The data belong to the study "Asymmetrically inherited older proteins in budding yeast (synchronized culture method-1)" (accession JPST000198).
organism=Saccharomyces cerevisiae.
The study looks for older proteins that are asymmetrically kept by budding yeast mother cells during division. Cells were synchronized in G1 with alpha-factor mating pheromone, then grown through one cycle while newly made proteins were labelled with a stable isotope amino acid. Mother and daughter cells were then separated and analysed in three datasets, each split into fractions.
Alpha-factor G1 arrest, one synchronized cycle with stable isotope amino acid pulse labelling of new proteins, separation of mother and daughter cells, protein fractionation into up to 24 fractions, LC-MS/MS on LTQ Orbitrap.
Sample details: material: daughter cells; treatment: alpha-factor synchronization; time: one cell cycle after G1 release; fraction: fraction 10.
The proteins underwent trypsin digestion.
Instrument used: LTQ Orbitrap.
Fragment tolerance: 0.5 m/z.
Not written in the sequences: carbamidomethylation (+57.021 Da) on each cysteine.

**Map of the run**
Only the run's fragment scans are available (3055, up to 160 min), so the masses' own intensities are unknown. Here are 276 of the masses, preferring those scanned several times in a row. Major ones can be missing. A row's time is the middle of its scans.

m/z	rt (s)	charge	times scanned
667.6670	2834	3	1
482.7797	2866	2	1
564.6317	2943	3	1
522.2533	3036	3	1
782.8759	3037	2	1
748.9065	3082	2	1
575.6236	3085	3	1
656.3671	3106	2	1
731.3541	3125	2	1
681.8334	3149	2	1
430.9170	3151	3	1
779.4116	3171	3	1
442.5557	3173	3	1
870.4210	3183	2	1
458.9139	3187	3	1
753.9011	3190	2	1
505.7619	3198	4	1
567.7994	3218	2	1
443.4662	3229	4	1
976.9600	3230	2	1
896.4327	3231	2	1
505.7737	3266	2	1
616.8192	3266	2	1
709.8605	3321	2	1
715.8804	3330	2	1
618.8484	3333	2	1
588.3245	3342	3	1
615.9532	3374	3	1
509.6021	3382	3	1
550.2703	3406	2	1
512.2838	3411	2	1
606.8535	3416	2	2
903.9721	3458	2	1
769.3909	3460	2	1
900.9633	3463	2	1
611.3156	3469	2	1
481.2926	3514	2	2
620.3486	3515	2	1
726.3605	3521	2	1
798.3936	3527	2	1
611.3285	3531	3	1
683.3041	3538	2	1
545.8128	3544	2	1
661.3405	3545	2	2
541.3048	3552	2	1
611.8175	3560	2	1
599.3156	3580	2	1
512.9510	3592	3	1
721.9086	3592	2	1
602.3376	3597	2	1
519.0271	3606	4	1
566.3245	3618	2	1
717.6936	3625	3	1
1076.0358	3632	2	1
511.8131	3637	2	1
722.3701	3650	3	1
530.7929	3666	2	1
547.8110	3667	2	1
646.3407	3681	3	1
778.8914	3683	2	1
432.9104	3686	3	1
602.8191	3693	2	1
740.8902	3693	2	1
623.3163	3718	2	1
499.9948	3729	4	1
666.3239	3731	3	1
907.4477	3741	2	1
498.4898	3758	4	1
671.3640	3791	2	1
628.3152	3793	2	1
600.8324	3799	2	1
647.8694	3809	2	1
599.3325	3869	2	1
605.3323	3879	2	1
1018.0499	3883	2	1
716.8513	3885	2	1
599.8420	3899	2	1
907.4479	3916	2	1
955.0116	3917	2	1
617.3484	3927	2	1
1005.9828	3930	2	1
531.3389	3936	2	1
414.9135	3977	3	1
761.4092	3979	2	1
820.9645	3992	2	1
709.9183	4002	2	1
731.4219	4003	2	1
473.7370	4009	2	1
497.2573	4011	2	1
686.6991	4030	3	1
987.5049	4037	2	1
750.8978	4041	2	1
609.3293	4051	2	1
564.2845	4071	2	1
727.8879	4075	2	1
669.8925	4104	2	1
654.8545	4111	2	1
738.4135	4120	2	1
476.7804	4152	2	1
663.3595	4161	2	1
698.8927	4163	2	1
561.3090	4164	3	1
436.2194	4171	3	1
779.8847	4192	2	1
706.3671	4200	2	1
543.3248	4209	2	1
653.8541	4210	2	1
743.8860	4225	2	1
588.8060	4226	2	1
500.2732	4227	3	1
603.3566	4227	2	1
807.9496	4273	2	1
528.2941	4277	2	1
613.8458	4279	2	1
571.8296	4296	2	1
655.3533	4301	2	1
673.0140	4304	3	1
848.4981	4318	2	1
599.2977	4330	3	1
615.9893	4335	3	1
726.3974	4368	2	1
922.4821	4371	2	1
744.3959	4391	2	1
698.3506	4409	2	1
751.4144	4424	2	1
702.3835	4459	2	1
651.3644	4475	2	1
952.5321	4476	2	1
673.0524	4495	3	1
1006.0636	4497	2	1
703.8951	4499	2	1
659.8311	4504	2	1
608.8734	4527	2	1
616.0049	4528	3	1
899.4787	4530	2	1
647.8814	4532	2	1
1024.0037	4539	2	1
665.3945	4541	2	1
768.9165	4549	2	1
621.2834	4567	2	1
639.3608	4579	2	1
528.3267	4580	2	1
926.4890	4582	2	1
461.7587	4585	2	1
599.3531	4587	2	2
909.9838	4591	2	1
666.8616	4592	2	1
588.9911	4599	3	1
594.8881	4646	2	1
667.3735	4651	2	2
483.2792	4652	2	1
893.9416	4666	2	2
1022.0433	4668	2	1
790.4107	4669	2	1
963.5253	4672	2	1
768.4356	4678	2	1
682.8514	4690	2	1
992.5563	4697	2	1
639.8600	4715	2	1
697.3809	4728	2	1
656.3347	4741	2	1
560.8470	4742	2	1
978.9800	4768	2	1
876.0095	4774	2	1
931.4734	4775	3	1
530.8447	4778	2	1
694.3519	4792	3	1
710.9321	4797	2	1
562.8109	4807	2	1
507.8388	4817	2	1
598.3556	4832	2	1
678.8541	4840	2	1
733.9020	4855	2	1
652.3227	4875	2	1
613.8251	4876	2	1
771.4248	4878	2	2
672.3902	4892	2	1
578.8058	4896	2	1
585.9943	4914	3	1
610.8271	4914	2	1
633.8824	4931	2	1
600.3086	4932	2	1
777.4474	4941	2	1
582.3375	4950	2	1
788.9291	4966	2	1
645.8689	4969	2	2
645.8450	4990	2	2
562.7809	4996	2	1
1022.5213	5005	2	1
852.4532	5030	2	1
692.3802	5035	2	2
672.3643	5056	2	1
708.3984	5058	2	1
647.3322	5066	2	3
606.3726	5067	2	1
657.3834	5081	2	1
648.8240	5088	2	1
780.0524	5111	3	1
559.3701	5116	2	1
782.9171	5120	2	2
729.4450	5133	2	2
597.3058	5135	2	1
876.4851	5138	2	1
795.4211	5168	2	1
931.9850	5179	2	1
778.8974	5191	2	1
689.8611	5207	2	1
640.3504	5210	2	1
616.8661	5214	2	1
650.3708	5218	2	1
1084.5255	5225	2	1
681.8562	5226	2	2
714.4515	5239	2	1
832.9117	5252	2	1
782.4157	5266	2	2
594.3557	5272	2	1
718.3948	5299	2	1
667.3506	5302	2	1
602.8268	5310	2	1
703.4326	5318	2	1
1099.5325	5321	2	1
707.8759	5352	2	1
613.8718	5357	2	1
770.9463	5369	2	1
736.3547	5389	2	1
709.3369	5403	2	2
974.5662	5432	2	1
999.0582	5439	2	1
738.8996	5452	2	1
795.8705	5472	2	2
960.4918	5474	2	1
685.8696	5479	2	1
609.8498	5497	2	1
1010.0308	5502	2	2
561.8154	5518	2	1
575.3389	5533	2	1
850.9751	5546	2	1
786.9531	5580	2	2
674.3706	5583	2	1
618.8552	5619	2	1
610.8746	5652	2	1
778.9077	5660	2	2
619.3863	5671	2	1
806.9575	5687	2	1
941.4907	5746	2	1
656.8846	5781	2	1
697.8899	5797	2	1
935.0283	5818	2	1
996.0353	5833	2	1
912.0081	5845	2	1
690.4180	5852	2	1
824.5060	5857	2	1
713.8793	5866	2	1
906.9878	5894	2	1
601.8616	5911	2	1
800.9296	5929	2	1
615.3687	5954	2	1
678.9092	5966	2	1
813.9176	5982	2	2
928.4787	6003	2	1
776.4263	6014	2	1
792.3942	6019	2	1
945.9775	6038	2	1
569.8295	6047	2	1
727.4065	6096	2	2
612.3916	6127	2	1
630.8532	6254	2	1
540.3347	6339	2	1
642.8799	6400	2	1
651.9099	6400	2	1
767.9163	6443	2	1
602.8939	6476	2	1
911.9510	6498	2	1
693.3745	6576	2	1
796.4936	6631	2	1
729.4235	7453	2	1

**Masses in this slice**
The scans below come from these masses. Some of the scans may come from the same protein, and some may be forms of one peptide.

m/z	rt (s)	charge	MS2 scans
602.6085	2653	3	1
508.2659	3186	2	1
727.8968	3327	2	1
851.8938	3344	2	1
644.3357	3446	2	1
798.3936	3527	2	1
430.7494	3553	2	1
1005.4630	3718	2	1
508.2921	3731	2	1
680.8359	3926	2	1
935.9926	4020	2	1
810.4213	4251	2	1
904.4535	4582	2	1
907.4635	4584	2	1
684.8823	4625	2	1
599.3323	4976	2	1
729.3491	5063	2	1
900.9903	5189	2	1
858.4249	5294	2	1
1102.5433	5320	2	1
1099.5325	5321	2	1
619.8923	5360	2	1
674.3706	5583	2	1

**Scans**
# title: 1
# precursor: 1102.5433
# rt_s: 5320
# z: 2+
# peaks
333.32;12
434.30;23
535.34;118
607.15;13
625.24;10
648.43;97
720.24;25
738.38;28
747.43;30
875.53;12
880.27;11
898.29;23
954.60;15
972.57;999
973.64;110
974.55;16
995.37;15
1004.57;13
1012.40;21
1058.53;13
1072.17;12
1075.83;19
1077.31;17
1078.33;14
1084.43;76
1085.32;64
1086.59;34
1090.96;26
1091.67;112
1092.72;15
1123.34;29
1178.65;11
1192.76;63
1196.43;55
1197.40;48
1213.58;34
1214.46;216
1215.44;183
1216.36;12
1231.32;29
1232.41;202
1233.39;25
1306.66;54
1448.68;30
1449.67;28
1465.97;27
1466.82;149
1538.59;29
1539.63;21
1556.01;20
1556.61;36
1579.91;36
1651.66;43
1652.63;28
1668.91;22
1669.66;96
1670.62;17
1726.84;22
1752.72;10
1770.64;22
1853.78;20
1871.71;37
Explained peaks:
y(10): 1091.67
y(11): 1192.76
y(13): 1466.82
y(14): 1579.91
y(15): 1726.84
b(5): 625.24
b(6): 738.38
b(7): 898.29
b(8): 1012.40
y(13)-H2O: 1448.68
b(6)-H2O: 720.24
b(8)-NH3: 995.37
y(10) M+1: 1092.72
y(13)-H2O M+1: 1449.67
Interpretation: SCTEFICNTLPQVITTSAR(+6.02)
Assignment confidence: 90%

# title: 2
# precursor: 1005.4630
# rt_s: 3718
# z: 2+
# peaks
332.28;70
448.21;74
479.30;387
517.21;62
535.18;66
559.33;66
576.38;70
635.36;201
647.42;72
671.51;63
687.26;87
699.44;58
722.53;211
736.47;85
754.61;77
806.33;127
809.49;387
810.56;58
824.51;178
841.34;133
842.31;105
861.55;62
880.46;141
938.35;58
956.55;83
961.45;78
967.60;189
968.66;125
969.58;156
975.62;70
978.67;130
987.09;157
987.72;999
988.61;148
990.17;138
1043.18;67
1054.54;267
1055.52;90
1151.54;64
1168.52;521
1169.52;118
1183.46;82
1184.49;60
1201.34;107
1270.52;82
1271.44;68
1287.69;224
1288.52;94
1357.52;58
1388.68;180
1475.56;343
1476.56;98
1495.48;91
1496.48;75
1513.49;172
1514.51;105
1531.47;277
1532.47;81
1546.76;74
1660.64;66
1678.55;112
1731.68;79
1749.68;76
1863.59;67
Explained peaks:
y(13): 1287.69
y(14): 1388.68
y(15): 1475.56
y(16): 1546.76
y(17)++: 824.51
b(5): 535.18
y(10)-NH3: 956.55
y(13)-NH3: 1270.52
y(13)-H2O++: 635.36
b(5)-H2O: 517.21
y(13)-NH3 M+1: 1271.44
y(13) M+1: 1288.52
y(15) M+1: 1476.56
Interpretation: SCDTASTLNSSASSGVFANK(+6.02)
Assignment confidence: 65%
Other candidates: ASEPQLPSFDNRSSSEMK 10%
The fragments do not clearly separate these candidates.

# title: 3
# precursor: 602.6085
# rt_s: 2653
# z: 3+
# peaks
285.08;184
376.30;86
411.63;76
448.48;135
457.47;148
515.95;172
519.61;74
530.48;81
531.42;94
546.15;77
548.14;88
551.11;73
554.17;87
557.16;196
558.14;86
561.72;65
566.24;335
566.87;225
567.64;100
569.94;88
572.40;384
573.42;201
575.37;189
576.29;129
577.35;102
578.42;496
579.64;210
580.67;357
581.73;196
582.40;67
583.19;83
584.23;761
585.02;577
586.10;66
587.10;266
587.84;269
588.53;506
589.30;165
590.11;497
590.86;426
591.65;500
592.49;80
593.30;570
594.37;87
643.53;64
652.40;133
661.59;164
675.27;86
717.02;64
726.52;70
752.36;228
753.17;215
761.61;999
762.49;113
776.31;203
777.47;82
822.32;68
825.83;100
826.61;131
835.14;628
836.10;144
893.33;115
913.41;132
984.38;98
Explained peaks:
y(4): 546.15
y(5): 675.27
y(6): 776.31
y(7): 913.41
y(7)++: 457.47
y(8): 984.38
y(11)++: 661.59
y(13)++: 761.61
y(14)++: 835.14
b(2): 285.08
b(6)++: 376.30
b(7): 822.32
b(7)++: 411.63
b(8): 893.33
b(9)++: 515.95
b(10)++: 566.24
y(12)-H2O++: 717.02
y(14)+++ or b(10)-H2O++: 557.16
y(6) M+1: 777.47
Interpretation: HFAEEHAAHTENAWR
Assignment confidence: 99%

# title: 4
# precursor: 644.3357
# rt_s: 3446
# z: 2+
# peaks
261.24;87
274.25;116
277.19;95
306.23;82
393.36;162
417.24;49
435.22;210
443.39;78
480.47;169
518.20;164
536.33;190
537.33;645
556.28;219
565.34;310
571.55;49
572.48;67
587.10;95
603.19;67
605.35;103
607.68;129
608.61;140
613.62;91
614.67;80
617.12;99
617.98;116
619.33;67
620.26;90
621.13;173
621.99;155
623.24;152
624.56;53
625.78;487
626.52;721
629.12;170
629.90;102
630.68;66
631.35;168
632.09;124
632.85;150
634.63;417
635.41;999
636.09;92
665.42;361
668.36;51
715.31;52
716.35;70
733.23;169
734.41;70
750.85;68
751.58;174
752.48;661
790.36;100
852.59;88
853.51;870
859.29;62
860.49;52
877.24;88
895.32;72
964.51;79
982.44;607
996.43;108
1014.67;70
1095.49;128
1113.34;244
Explained peaks:
y(3): 393.36
y(4): 480.47
y(5): 537.33
y(6): 665.42
y(7): 752.48
y(8): 853.51
y(9): 982.44
y(10)++: 565.34
b(3): 306.23
b(4): 435.22
b(5): 536.33
b(9): 895.32
y(9)-H2O: 964.51
b(4)-H2O: 417.24
b(5)-H2O: 518.20
b(6)-H2O: 605.35
b(8)-H2O: 790.36
parent-H2O++: 635.41
Interpretation: TGFETSQGSLVR(+6.02)
Assignment confidence: 99%

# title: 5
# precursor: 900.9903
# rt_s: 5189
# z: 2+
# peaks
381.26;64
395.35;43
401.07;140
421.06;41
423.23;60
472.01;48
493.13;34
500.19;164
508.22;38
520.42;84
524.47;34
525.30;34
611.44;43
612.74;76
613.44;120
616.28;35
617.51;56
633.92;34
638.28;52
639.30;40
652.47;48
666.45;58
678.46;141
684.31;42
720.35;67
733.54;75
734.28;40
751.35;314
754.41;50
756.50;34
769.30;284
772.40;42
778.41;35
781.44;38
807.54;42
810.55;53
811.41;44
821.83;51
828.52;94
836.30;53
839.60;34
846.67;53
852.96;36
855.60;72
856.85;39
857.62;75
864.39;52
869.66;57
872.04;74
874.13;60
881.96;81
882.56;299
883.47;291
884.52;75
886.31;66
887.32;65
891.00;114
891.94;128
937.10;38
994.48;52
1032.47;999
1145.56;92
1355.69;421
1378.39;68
Explained peaks:
y(3): 423.23
y(6): 720.35
y(9): 1032.47
y(10): 1145.56
y(12): 1355.69
y(12)++: 678.46
y(14)++: 772.40
b(8): 769.30
b(10): 994.48
b(6)-H2O: 525.30
b(7)-H2O: 638.28
b(8)-H2O: 751.35
parent-H2O++: 891.94
Interpretation: SAVTSPLLPQSPSLFEK
Assignment confidence: 99%

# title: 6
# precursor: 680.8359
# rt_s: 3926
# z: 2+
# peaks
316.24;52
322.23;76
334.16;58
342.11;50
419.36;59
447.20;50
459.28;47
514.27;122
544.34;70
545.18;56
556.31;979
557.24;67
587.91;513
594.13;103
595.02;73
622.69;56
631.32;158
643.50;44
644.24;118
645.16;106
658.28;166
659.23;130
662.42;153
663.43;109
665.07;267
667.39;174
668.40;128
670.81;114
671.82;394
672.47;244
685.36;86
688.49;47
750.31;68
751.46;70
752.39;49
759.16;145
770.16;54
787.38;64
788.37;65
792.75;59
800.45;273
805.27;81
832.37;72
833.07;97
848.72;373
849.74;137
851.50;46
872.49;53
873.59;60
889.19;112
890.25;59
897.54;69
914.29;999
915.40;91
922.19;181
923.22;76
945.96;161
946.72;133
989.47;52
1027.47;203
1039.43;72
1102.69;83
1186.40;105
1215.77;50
Explained peaks:
y(2): 322.23
y(3): 459.28
y(4): 556.31
y(5): 685.36
y(6): 800.45
y(7): 914.29
y(8): 1027.47
y(8)++: 514.27
y(9)++: 587.91
y(10)++: 631.32
b(3): 334.16
b(4): 447.20
b(7): 805.27
b(9): 1039.43
b(10): 1186.40
y(5)-H2O: 667.39
b(3)-H2O: 316.24
b(5)-NH3: 544.34
b(6)-H2O: 658.28
b(7)-H2O: 787.38
b(7)-NH3: 788.37
a(4): 419.36
parent-H2O++: 671.82
y(4) M+1: 557.24
y(7) M+1: 915.40
Interpretation: VSFINDEPHFR
Assignment confidence: 99%

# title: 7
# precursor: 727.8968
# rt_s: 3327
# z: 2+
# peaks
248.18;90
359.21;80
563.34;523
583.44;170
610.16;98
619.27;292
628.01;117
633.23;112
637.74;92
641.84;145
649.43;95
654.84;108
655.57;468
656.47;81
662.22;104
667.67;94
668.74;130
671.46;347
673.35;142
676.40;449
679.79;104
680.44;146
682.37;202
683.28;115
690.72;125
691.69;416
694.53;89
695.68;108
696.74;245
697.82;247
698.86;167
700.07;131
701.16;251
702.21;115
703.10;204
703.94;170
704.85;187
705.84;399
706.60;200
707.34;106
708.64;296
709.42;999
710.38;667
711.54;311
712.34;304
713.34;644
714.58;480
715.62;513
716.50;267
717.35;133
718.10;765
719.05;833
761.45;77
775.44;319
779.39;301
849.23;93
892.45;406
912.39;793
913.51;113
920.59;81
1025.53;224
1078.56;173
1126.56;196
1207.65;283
Explained peaks:
y(2): 248.18
y(5): 563.34
y(6): 676.40
y(7): 775.44
y(8): 912.39
y(9): 1025.53
y(10): 1126.56
y(11)++: 628.01
y(12)++: 671.46
b(6): 680.44
b(7): 779.39
b(8): 892.45
b(10): 1078.56
b(11): 1207.65
y(3)-H2O: 359.21
b(7)-H2O: 761.45
parent-H2O++: 719.05
y(8) M+1: 913.51
Interpretation: ISQTLHVIGEETK
Assignment confidence: 99%

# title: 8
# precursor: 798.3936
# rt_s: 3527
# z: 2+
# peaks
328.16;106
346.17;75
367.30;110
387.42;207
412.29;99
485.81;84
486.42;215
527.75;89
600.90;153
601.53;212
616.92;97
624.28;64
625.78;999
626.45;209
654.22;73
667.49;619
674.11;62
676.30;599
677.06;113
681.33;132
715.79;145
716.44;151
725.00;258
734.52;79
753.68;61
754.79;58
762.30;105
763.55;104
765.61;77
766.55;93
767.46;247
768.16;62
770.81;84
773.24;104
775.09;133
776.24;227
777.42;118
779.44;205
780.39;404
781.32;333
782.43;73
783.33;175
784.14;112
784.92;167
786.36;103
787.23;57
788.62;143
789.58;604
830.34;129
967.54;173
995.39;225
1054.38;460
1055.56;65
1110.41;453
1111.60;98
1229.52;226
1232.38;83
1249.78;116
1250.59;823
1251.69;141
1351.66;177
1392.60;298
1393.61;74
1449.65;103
Explained peaks:
y(4): 486.42
y(6): 716.44
y(7): 830.34
y(8): 967.54
y(9): 1054.38
y(9)++: 527.75
y(11): 1250.59
y(11)++: 625.78
y(12): 1351.66
y(12)++: 676.30
y(13)++: 725.00
b(3): 346.17
b(7): 766.55
b(9): 995.39
b(10): 1110.41
y(12)-H2O++: 667.49
b(3)-H2O: 328.16
y(5) or a(6): 601.53
parent-H2O++: 789.58
y(9) M+1: 1055.56
b(10) M+1: 1111.60
y(11) M+1: 1251.69
Interpretation: FPTPVSHNDDLYGK(+6.02)
Assignment confidence: 99%

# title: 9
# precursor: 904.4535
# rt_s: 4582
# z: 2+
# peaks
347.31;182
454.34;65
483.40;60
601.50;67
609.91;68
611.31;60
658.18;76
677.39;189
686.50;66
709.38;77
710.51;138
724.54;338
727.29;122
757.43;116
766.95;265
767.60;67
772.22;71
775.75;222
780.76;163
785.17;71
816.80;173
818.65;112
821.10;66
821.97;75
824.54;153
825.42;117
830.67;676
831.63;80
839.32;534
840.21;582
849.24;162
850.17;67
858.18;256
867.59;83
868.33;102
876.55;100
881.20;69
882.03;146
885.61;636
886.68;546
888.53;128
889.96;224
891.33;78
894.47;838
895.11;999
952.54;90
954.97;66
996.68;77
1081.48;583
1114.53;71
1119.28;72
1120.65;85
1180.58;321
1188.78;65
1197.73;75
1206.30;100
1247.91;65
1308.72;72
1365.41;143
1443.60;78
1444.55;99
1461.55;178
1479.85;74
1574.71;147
Explained peaks:
y(3): 347.31
y(6): 677.39
y(7): 824.54
y(8): 952.54
y(9): 1081.48
y(10): 1180.58
y(11): 1308.72
y(12): 1365.41
y(13): 1479.85
y(14)++: 775.75
b(8): 727.29
b(14): 1461.55
b(15): 1574.71
y(14)-H2O++: 766.95
b(6)-NH3: 483.40
b(7)-NH3: 611.31
b(8)-H2O: 709.38
b(9)-NH3: 839.32
b(11)-NH3: 1114.53
b(14)-H2O: 1443.60
b(14)-NH3: 1444.55
parent-H2O++: 895.11
Interpretation: SAVANGQVEQFCAVLSK
Assignment confidence: 99%

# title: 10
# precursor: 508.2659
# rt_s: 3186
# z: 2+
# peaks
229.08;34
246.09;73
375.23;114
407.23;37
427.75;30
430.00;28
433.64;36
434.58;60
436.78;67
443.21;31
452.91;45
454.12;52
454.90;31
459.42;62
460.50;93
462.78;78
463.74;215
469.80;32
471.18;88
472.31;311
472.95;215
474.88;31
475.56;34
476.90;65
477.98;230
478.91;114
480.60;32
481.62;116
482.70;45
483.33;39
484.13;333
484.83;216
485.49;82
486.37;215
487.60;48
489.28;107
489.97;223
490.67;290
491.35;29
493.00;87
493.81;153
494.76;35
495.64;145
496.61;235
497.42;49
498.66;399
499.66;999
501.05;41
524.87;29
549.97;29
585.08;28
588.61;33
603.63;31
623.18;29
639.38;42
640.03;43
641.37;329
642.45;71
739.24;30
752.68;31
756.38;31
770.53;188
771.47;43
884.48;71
Explained peaks:
y(6): 641.37
y(7): 770.53
y(8): 884.48
b(2): 246.09
b(3): 375.23
b(4): 472.31
b(7): 756.38
b(2)-NH3: 229.08
parent-H2O++: 499.66
y(6) M+1: 642.45
y(7) M+1: 771.47
Interpretation: MNEPNGIIK
Assignment confidence: 99%

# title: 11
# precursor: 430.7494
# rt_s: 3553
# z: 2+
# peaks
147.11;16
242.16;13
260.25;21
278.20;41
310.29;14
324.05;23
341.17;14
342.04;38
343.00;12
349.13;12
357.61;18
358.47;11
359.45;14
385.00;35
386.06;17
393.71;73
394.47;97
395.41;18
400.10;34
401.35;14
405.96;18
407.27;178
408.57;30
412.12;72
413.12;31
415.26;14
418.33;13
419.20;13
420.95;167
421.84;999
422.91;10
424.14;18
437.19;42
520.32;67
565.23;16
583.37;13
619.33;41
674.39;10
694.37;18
Explained peaks:
y(2): 278.20
y(3): 407.27
y(4): 520.32
y(5): 619.33
y(2)-H2O: 260.25
b(4)-NH3: 437.19
parent-H2O++: 421.84
Interpretation: QIVIEMK
Assignment confidence: 99%

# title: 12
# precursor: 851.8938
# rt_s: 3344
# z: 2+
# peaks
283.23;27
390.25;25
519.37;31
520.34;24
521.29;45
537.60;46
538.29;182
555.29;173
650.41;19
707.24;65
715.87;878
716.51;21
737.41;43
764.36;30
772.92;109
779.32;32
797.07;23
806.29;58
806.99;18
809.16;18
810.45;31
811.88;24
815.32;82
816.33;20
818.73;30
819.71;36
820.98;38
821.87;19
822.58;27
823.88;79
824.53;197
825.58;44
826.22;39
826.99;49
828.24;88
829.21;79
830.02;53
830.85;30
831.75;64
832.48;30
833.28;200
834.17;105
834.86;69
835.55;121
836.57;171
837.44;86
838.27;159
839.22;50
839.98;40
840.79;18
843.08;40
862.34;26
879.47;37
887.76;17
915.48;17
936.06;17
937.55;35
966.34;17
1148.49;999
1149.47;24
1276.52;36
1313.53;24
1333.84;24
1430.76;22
Explained peaks:
y(3): 390.25
y(4): 519.37
y(5): 650.41
y(6): 737.41
y(7): 824.53
y(8): 937.55
y(10): 1148.49
y(11): 1276.52
y(13): 1430.76
y(13)++: 715.87
y(14)++: 772.92
b(6): 555.29
b(9): 879.47
b(13): 1313.53
y(7)-H2O: 806.29
b(6)-NH3: 538.29
b(9)-NH3: 862.34
parent-H2O++: 843.08
y(7) M+1: 825.58
y(10) M+1: 1149.47
Interpretation: TGNPGQPNISSMESQR
Assignment confidence: 99%

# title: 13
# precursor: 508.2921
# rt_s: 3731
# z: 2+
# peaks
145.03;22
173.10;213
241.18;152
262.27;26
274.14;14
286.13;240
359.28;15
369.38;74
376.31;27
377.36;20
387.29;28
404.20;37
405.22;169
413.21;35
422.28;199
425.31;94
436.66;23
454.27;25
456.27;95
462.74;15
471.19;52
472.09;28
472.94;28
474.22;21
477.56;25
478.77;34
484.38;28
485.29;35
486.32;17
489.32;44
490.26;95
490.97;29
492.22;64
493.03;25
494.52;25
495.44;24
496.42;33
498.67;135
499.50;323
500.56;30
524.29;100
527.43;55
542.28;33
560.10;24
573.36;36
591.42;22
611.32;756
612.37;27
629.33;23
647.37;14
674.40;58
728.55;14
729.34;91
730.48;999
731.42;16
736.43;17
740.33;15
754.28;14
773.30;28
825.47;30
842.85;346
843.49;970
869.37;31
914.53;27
Explained peaks:
y(2): 262.27
y(4): 489.32
y(6): 674.40
b(4): 456.27
b(5): 527.43
b(8): 869.37
y(5)-H2O: 542.28
b(7)-H2O: 736.43
parent-H2O++: 499.50
Interpretation: DILNAVKDK
Assignment confidence: 90%

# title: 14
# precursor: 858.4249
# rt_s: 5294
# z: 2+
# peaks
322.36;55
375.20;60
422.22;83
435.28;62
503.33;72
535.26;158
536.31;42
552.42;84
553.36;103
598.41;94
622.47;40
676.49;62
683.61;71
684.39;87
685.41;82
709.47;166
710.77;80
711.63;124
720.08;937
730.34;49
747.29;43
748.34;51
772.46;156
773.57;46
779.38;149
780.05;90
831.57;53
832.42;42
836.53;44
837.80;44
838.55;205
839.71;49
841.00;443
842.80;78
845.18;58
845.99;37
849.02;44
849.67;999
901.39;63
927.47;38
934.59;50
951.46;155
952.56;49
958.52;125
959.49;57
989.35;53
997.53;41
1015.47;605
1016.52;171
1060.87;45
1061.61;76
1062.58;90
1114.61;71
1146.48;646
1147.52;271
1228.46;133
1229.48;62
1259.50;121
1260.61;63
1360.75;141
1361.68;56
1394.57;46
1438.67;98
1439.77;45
Explained peaks:
y(2): 322.36
y(3): 435.28
y(4): 598.41
y(5): 685.41
y(6): 772.46
y(7): 901.39
y(8): 958.52
y(9): 1015.47
y(10): 1146.48
y(12): 1360.75
b(13): 1394.57
y(9)-H2O: 997.53
b(5)-H2O: 552.42
b(5)-NH3: 553.36
b(6)-NH3: 684.39
b(9)-NH3: 927.47
parent-H2O++: 849.67
y(6) M+1: 773.57
y(8) M+1: 959.49
y(9) M+1: 1016.52
y(10) M+1: 1147.52
y(12) M+1: 1361.68
Interpretation: QNLTIMGGESSYLFR
Assignment confidence: 99%

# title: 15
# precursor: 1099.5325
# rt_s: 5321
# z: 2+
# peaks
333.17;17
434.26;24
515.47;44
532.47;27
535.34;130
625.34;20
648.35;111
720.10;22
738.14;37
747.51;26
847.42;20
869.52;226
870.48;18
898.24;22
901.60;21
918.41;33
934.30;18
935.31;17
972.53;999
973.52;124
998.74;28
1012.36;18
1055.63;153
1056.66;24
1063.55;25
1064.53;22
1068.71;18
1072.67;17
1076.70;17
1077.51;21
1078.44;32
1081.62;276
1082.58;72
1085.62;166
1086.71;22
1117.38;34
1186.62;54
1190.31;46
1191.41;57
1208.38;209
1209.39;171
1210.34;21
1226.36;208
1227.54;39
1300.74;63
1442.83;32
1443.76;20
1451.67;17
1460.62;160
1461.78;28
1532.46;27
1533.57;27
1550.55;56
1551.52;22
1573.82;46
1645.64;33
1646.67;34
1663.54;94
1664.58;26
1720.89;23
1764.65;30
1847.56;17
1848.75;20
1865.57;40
Against scan 1, this peptide measures about 6.02 Da lighter. Shared peaks include scan 1's b(6), b(7) and b(8). Moved by the same mass: scan 1's y(10) to 1085.62, y(11) to 1186.62, y(13) to 1460.62, y(14) to 1573.82, y(15) to 1720.89.
Explained peaks:
y(3): 333.17
y(4): 434.26
y(5): 535.34
y(6): 648.35
y(7): 747.51
y(9): 972.53
y(10): 1085.62
y(11): 1186.62
y(12): 1300.74
y(13): 1460.62
y(14): 1573.82
y(15): 1720.89
b(6): 738.14
b(7): 898.24
b(8): 1012.36
b(10): 1226.36
b(12): 1451.67
b(13): 1550.55
b(14): 1663.54
b(15): 1764.65
y(13)-H2O: 1442.83
b(6)-H2O: 720.10
b(10)-H2O: 1208.38
b(14)-H2O: 1645.64
y(9) M+1: 973.52
y(10) M+1: 1086.71
b(10) M+1: 1227.54
y(13) M+1: 1461.78
b(13) M+1: 1551.52
b(14) M+1: 1664.58
Interpretation: SCTEFICNTLPQVITTSAR
Assignment confidence: 99%

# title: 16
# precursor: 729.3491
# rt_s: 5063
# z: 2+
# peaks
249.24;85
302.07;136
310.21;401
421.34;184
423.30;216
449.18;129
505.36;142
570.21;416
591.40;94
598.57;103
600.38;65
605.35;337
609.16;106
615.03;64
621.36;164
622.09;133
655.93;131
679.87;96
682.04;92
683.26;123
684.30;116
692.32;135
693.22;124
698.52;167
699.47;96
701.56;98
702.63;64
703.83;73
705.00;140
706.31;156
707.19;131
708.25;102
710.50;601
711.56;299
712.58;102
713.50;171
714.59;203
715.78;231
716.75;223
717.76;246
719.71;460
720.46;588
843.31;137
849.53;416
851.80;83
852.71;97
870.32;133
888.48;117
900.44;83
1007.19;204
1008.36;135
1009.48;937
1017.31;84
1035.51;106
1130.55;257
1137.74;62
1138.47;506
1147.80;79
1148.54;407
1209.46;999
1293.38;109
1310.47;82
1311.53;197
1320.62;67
Explained peaks:
y(6): 849.53
y(7): 1009.48
y(7)++: 505.36
y(8): 1138.47
y(8)++: 570.21
y(9): 1209.46
y(9)++: 605.35
y(10): 1310.47
y(10)++: 655.93
b(2): 249.24
b(4): 449.18
b(5): 609.16
b(3)-H2O: 302.07
parent-H2O++: 720.46
Interpretation: FTAECLCFIYK(+6.02)
Assignment confidence: 98%

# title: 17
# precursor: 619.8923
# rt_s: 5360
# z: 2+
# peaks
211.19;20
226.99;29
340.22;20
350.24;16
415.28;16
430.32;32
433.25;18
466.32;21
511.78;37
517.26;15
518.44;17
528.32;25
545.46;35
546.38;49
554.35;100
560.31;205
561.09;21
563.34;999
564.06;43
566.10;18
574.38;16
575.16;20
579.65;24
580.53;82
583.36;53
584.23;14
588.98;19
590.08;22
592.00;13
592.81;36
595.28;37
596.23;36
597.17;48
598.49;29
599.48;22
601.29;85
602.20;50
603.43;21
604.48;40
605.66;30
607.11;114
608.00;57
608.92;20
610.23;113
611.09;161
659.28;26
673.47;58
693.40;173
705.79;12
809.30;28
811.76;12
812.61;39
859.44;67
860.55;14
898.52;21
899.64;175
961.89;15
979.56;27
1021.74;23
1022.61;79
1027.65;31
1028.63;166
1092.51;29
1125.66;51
Explained peaks: no ion series assigned
Interpretation: none found

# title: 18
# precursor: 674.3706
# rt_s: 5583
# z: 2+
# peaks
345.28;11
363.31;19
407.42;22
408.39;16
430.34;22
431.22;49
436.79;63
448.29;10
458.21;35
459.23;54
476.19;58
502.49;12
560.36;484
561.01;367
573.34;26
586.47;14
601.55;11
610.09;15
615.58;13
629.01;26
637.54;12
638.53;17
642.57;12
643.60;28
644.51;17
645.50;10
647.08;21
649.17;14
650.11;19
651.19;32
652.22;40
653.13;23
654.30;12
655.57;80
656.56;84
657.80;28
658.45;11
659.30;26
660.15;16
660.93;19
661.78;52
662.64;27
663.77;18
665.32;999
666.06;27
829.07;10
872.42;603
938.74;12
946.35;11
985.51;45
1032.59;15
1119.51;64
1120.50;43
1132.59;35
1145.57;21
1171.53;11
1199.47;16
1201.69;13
Explained peaks:
y(7): 872.42
y(7)++: 436.79
y(8): 985.51
y(9): 1132.59
b(4): 476.19
b(5): 573.34
b(4)-H2O: 458.21
b(4)-NH3: 459.23
parent-H2O++: 665.32
Interpretation: QSFIPCIELIK
Assignment confidence: 99%

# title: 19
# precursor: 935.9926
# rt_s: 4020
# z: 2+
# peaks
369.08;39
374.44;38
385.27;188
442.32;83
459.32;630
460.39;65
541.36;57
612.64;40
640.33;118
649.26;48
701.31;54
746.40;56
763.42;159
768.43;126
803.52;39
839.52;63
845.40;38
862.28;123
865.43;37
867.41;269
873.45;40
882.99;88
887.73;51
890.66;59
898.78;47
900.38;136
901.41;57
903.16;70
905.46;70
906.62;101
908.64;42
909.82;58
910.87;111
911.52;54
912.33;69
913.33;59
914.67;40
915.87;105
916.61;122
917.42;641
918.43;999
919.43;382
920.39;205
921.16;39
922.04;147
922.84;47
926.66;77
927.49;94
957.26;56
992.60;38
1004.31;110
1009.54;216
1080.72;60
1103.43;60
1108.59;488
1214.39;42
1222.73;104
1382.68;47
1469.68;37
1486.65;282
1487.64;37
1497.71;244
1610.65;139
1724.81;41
Explained peaks:
y(3): 374.44
y(5): 649.26
y(6): 763.42
y(7): 862.28
y(9): 1004.31
y(10): 1103.43
y(14): 1486.65
b(3): 385.27
b(4): 442.32
b(5): 541.36
b(6): 640.33
b(7): 768.43
b(8): 867.41
b(10): 1009.54
b(11): 1108.59
b(12): 1222.73
b(13): 1382.68
b(14): 1497.71
b(15): 1610.65
b(16): 1724.81
y(6)-NH3: 746.40
y(7)-NH3: 845.40
y(11)-NH3: 1214.39
b(10)-NH3: 992.60
a(8): 839.52
y(14) M+1: 1487.64
Interpretation: RLDGVVQVAAVNCDLNK
Assignment confidence: 99%

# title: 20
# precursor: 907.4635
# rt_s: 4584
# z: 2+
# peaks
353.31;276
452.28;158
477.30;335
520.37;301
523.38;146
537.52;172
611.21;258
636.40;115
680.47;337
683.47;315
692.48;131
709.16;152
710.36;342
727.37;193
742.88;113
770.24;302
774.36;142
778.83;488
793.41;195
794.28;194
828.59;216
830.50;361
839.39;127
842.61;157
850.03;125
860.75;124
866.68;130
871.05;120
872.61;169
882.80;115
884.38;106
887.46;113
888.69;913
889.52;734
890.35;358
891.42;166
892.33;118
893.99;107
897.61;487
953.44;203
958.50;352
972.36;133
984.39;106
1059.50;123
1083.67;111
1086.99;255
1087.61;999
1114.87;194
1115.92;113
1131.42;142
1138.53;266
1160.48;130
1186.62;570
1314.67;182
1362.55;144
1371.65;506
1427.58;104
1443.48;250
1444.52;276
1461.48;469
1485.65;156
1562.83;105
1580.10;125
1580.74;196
Compared with scan 9, the neutral mass is about 6.02 Da heavier. The peaks in common include scan 9's b(8). Shifted by that mass: that scan's y(3) to 353.31, y(6) to 683.47, y(7) to 830.50, y(8) to 958.50, y(9) to 1087.61.
Explained peaks:
y(3): 353.31
y(4): 452.28
y(5): 523.38
y(6): 683.47
y(7): 830.50
y(8): 958.50
y(9): 1087.61
y(10): 1186.62
y(11): 1314.67
y(12): 1371.65
y(13): 1485.65
y(14)++: 778.83
y(15)++: 828.59
b(8): 727.37
b(10): 984.39
b(11): 1131.42
b(13): 1362.55
b(7)-NH3: 611.21
b(8)-NH3: 710.36
b(9)-NH3: 839.39
Interpretation: SAVANGQVEQFCAVLSK(+6.02)
Assignment confidence: 99%

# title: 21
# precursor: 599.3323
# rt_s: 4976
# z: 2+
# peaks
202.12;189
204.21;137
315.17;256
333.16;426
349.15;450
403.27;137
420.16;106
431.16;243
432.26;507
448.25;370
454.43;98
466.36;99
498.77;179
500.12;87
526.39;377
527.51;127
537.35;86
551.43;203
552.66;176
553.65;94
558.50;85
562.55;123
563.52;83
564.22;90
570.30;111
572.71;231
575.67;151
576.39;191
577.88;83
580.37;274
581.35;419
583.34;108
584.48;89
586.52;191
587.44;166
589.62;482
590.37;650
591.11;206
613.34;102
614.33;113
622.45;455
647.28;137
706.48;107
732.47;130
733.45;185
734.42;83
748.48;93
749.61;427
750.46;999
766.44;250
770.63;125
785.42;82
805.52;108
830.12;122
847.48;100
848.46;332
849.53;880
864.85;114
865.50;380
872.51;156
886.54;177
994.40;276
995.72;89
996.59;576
Explained peaks:
y(5): 551.43
y(6): 622.45
y(7): 750.46
y(8): 849.53
y(9): 996.59
y(9)++: 498.77
b(2): 202.12
b(3): 349.15
b(4): 448.25
b(5): 576.39
b(6): 647.28
y(7)-NH3: 733.45
b(4)-NH3: 431.16
y(7)-H2O or a(7): 732.47
parent-H2O++: 590.37
y(7)-NH3 M+1: 734.42
Interpretation: SNFVQALVEGK(+6.02)
Assignment confidence: 99%

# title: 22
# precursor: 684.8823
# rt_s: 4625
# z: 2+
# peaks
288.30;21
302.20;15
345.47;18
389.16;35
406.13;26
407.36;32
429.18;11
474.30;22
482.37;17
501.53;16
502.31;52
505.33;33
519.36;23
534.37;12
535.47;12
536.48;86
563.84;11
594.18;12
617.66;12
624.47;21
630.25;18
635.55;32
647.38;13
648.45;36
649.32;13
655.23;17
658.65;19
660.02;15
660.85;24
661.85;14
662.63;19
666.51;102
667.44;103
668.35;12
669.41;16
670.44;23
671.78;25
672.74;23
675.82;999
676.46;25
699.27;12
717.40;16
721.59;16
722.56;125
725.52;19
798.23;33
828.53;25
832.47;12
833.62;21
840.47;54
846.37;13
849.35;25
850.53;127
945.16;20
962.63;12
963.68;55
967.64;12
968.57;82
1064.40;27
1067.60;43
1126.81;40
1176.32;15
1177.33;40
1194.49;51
Explained peaks:
y(3): 407.36
y(4): 536.48
y(5): 635.55
y(6): 722.56
y(7): 850.53
y(8): 963.68
y(9): 1126.81
b(3): 406.13
b(4): 519.36
b(3)-NH3: 389.16
b(4)-NH3: 502.31
parent-H2O++: 675.82
Interpretation: QNYIQSVELIR(+6.02)
Assignment confidence: 99%

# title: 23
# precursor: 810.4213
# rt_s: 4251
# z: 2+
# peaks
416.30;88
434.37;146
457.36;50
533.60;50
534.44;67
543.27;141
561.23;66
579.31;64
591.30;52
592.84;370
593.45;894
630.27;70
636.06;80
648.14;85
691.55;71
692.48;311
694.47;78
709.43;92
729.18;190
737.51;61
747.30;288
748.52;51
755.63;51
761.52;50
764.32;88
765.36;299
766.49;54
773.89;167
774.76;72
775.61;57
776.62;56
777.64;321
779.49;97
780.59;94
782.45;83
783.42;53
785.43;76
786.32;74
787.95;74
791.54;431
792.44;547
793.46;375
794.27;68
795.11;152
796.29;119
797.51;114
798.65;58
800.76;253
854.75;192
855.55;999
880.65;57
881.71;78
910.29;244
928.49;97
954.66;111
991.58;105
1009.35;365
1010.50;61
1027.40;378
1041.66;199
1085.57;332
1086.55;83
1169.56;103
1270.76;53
Explained peaks:
y(5): 593.45
y(6): 692.48
y(7): 855.55
y(8): 954.66
y(9): 1041.66
y(10): 1169.56
y(11): 1270.76
y(11)++: 636.06
b(5): 579.31
b(7): 765.36
b(8): 928.49
b(9): 1027.40
b(5)-H2O: 561.23
b(7)-H2O: 747.30
b(7) M+1: 766.49
Interpretation: EGYTQSVYVPLTTR(+6.02)
Assignment confidence: 99%

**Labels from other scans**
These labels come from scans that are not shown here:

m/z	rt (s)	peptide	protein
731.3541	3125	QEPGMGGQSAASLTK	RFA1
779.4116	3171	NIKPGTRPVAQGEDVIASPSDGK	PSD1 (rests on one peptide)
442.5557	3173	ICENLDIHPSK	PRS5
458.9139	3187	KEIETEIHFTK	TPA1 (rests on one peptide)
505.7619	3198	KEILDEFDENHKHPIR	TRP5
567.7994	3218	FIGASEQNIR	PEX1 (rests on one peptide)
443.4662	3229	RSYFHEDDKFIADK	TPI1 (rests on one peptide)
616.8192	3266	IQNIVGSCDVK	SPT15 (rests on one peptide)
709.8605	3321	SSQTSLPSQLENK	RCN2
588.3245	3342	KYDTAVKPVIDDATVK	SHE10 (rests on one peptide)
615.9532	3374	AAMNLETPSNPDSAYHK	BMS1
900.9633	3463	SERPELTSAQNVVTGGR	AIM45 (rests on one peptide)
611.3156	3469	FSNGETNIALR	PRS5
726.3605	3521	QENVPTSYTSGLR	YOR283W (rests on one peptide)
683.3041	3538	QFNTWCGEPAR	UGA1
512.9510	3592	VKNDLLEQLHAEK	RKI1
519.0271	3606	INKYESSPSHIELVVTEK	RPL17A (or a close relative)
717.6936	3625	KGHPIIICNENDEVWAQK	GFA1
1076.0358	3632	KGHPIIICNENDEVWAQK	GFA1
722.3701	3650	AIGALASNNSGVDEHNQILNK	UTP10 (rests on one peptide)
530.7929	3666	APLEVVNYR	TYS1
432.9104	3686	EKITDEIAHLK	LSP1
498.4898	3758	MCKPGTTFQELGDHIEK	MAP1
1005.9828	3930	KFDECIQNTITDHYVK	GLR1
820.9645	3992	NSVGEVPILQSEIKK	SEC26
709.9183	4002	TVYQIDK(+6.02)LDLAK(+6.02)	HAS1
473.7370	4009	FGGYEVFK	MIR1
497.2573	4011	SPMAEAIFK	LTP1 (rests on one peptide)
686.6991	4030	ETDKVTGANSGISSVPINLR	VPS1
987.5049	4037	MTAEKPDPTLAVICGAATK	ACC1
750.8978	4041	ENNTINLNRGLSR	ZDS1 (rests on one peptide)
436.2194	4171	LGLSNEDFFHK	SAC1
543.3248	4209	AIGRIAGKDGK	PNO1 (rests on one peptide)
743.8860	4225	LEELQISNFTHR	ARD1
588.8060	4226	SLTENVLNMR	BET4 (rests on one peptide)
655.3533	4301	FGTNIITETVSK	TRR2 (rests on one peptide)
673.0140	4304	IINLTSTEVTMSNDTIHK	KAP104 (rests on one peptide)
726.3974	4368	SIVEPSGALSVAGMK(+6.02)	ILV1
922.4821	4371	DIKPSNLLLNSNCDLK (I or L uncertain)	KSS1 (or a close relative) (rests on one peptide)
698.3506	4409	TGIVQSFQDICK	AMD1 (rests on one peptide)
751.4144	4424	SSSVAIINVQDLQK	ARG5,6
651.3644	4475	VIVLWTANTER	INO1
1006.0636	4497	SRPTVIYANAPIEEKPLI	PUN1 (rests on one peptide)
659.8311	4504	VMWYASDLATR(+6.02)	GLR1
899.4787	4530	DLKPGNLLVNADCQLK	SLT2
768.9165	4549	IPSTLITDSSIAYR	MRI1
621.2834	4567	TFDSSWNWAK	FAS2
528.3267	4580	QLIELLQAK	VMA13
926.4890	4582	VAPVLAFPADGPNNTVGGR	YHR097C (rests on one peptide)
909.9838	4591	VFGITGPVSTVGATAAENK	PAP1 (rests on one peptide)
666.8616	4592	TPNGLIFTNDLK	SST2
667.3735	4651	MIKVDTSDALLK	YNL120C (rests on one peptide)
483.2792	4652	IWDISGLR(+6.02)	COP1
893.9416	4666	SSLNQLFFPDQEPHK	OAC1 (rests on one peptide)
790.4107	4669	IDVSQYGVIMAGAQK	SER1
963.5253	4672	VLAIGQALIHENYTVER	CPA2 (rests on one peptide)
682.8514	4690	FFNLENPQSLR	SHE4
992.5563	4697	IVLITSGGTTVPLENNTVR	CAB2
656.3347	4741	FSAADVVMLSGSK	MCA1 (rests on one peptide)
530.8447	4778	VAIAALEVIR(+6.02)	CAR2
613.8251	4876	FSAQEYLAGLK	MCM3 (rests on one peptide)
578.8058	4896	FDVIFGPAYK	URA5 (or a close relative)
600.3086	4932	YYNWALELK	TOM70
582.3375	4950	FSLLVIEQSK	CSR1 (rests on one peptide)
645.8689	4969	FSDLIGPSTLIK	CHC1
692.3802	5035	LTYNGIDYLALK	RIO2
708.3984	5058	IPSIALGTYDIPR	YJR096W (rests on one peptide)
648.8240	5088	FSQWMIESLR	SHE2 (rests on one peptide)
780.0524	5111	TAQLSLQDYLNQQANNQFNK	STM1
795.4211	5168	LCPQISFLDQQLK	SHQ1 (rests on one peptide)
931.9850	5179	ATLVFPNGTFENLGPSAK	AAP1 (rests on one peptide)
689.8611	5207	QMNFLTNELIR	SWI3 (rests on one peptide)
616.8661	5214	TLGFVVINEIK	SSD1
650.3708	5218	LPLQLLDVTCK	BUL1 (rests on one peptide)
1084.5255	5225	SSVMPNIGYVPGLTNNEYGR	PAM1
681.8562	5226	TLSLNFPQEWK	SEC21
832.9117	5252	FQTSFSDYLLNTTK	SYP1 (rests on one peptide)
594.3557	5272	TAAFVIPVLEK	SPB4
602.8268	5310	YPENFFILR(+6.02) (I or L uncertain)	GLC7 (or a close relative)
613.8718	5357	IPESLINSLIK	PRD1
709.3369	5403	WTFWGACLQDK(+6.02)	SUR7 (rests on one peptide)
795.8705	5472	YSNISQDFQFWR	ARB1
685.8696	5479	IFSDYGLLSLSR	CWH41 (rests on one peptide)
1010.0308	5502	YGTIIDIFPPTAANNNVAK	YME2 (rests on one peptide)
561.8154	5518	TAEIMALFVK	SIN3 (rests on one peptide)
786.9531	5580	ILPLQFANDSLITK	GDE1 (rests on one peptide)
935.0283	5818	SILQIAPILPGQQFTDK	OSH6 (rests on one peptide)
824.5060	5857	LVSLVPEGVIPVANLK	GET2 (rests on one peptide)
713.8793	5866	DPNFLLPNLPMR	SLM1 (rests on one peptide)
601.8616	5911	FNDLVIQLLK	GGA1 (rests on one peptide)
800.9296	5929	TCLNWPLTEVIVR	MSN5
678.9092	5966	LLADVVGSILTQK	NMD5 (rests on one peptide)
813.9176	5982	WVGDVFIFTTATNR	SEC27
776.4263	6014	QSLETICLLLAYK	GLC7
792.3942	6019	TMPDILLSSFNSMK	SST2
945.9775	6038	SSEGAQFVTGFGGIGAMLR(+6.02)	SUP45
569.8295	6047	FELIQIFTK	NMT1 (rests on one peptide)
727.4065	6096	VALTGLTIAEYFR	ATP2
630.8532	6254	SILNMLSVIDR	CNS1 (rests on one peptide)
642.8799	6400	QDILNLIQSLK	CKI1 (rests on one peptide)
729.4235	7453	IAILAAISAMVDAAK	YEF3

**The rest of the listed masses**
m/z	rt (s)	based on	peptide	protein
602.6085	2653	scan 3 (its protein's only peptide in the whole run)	HFAEEHAAHTENAWR	RAP1 (rests on one peptide)
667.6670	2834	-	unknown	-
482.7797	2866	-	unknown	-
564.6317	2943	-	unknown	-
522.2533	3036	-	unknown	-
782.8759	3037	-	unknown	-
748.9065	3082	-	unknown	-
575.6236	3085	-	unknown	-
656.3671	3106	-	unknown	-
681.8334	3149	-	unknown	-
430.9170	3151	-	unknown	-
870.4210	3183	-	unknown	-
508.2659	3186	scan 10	MNEPNGIIK	RRP12
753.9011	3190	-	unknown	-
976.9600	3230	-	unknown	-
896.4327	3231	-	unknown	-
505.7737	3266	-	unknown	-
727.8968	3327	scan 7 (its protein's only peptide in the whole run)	ISQTLHVIGEETK	PTA1 (rests on one peptide)
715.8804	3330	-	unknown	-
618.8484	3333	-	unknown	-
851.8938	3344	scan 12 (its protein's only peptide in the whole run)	TGNPGQPNISSMESQR	PDC2 (rests on one peptide)
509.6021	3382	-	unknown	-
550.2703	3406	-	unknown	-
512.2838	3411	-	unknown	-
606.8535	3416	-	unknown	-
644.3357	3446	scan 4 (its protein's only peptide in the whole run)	TGFETSQGSLVR(+6.02)	SPF1 (rests on one peptide)
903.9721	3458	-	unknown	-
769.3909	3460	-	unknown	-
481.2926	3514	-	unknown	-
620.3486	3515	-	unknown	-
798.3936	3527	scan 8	FPTPVSHNDDLYGK(+6.02)	RPL1A
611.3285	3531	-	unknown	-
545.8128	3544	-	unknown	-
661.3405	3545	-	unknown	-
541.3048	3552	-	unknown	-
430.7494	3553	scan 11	QIVIEMK	UBP6
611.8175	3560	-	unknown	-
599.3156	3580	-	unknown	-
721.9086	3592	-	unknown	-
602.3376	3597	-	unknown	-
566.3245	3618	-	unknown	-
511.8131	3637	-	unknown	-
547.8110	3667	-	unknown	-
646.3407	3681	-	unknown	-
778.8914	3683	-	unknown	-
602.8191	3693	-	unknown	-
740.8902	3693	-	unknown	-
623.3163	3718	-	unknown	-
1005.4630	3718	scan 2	SCDTASTLNSSASSGVFANK(+6.02) (uncertain)	ARG5,6, if the peptide is right
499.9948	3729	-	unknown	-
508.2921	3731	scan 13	DILNAVKDK	FAA1
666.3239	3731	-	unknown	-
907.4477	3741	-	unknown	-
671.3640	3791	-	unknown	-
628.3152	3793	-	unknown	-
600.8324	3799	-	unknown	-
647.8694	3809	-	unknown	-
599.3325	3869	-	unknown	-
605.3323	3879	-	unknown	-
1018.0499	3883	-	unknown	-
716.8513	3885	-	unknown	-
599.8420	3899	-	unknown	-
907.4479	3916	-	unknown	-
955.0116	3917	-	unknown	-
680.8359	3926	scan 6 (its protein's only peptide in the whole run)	VSFINDEPHFR	NQM1 (rests on one peptide)
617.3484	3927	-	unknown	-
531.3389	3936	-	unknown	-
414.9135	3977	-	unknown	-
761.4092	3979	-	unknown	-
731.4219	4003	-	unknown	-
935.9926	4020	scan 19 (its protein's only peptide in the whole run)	RLDGVVQVAAVNCDLNK	MPD1 (rests on one peptide)
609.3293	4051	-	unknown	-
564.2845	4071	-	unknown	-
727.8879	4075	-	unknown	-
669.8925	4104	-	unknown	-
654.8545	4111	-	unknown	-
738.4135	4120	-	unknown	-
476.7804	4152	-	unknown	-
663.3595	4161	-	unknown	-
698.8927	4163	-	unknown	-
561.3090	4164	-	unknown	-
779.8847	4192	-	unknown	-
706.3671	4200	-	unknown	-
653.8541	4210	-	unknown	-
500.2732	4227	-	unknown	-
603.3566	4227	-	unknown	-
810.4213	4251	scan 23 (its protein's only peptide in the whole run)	EGYTQSVYVPLTTR(+6.02)	YMR310C (rests on one peptide)
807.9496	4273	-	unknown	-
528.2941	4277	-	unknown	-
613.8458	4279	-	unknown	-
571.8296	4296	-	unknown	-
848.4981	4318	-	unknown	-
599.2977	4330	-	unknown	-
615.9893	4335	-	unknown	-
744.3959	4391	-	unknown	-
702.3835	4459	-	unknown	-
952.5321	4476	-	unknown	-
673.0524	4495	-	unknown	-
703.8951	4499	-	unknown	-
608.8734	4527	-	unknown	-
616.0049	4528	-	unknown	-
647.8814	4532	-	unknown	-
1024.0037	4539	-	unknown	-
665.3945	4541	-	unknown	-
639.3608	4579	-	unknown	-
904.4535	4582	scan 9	SAVANGQVEQFCAVLSK	RKR1
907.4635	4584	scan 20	SAVANGQVEQFCAVLSK(+6.02)	RKR1
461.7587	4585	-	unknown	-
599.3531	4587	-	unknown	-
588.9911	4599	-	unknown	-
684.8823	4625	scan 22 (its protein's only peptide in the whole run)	QNYIQSVELIR(+6.02)	SEC10 (rests on one peptide)
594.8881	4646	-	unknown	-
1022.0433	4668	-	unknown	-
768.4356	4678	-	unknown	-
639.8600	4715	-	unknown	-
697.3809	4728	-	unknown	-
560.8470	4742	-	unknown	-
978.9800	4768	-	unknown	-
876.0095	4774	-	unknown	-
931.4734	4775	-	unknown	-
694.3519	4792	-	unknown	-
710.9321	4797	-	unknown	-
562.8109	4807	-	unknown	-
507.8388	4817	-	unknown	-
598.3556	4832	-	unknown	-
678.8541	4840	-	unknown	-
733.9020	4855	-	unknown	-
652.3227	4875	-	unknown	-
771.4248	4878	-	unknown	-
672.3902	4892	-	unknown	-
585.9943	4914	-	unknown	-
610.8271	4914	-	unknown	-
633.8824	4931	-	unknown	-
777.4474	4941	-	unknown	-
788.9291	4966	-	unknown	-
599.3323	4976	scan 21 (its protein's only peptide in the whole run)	SNFVQALVEGK(+6.02)	GTB1 (rests on one peptide)
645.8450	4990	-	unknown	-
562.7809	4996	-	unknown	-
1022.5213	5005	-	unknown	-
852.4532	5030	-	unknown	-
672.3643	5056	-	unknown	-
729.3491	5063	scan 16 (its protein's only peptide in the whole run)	FTAECLCFIYK(+6.02)	FKS1 (rests on one peptide)
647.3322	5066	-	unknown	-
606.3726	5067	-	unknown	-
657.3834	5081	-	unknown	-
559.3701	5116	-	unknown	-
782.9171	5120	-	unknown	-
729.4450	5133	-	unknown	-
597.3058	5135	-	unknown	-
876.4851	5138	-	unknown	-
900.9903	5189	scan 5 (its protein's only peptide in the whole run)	SAVTSPLLPQSPSLFEK	BNI1 (rests on one peptide)
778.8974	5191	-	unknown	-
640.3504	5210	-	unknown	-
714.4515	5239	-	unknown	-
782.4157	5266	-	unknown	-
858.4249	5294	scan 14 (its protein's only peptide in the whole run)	QNLTIMGGESSYLFR	ISN1 (rests on one peptide)
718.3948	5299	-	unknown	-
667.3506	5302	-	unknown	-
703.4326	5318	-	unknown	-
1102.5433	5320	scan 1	SCTEFICNTLPQVITTSAR(+6.02)	EMW1
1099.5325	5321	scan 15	SCTEFICNTLPQVITTSAR	EMW1
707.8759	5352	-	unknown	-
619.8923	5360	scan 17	unknown	-
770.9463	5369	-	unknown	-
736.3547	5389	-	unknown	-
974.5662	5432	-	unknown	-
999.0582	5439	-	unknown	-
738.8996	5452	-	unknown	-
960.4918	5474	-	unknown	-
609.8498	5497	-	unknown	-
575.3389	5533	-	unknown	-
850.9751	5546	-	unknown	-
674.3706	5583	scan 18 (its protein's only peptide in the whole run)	QSFIPCIELIK	AFG1 (rests on one peptide)
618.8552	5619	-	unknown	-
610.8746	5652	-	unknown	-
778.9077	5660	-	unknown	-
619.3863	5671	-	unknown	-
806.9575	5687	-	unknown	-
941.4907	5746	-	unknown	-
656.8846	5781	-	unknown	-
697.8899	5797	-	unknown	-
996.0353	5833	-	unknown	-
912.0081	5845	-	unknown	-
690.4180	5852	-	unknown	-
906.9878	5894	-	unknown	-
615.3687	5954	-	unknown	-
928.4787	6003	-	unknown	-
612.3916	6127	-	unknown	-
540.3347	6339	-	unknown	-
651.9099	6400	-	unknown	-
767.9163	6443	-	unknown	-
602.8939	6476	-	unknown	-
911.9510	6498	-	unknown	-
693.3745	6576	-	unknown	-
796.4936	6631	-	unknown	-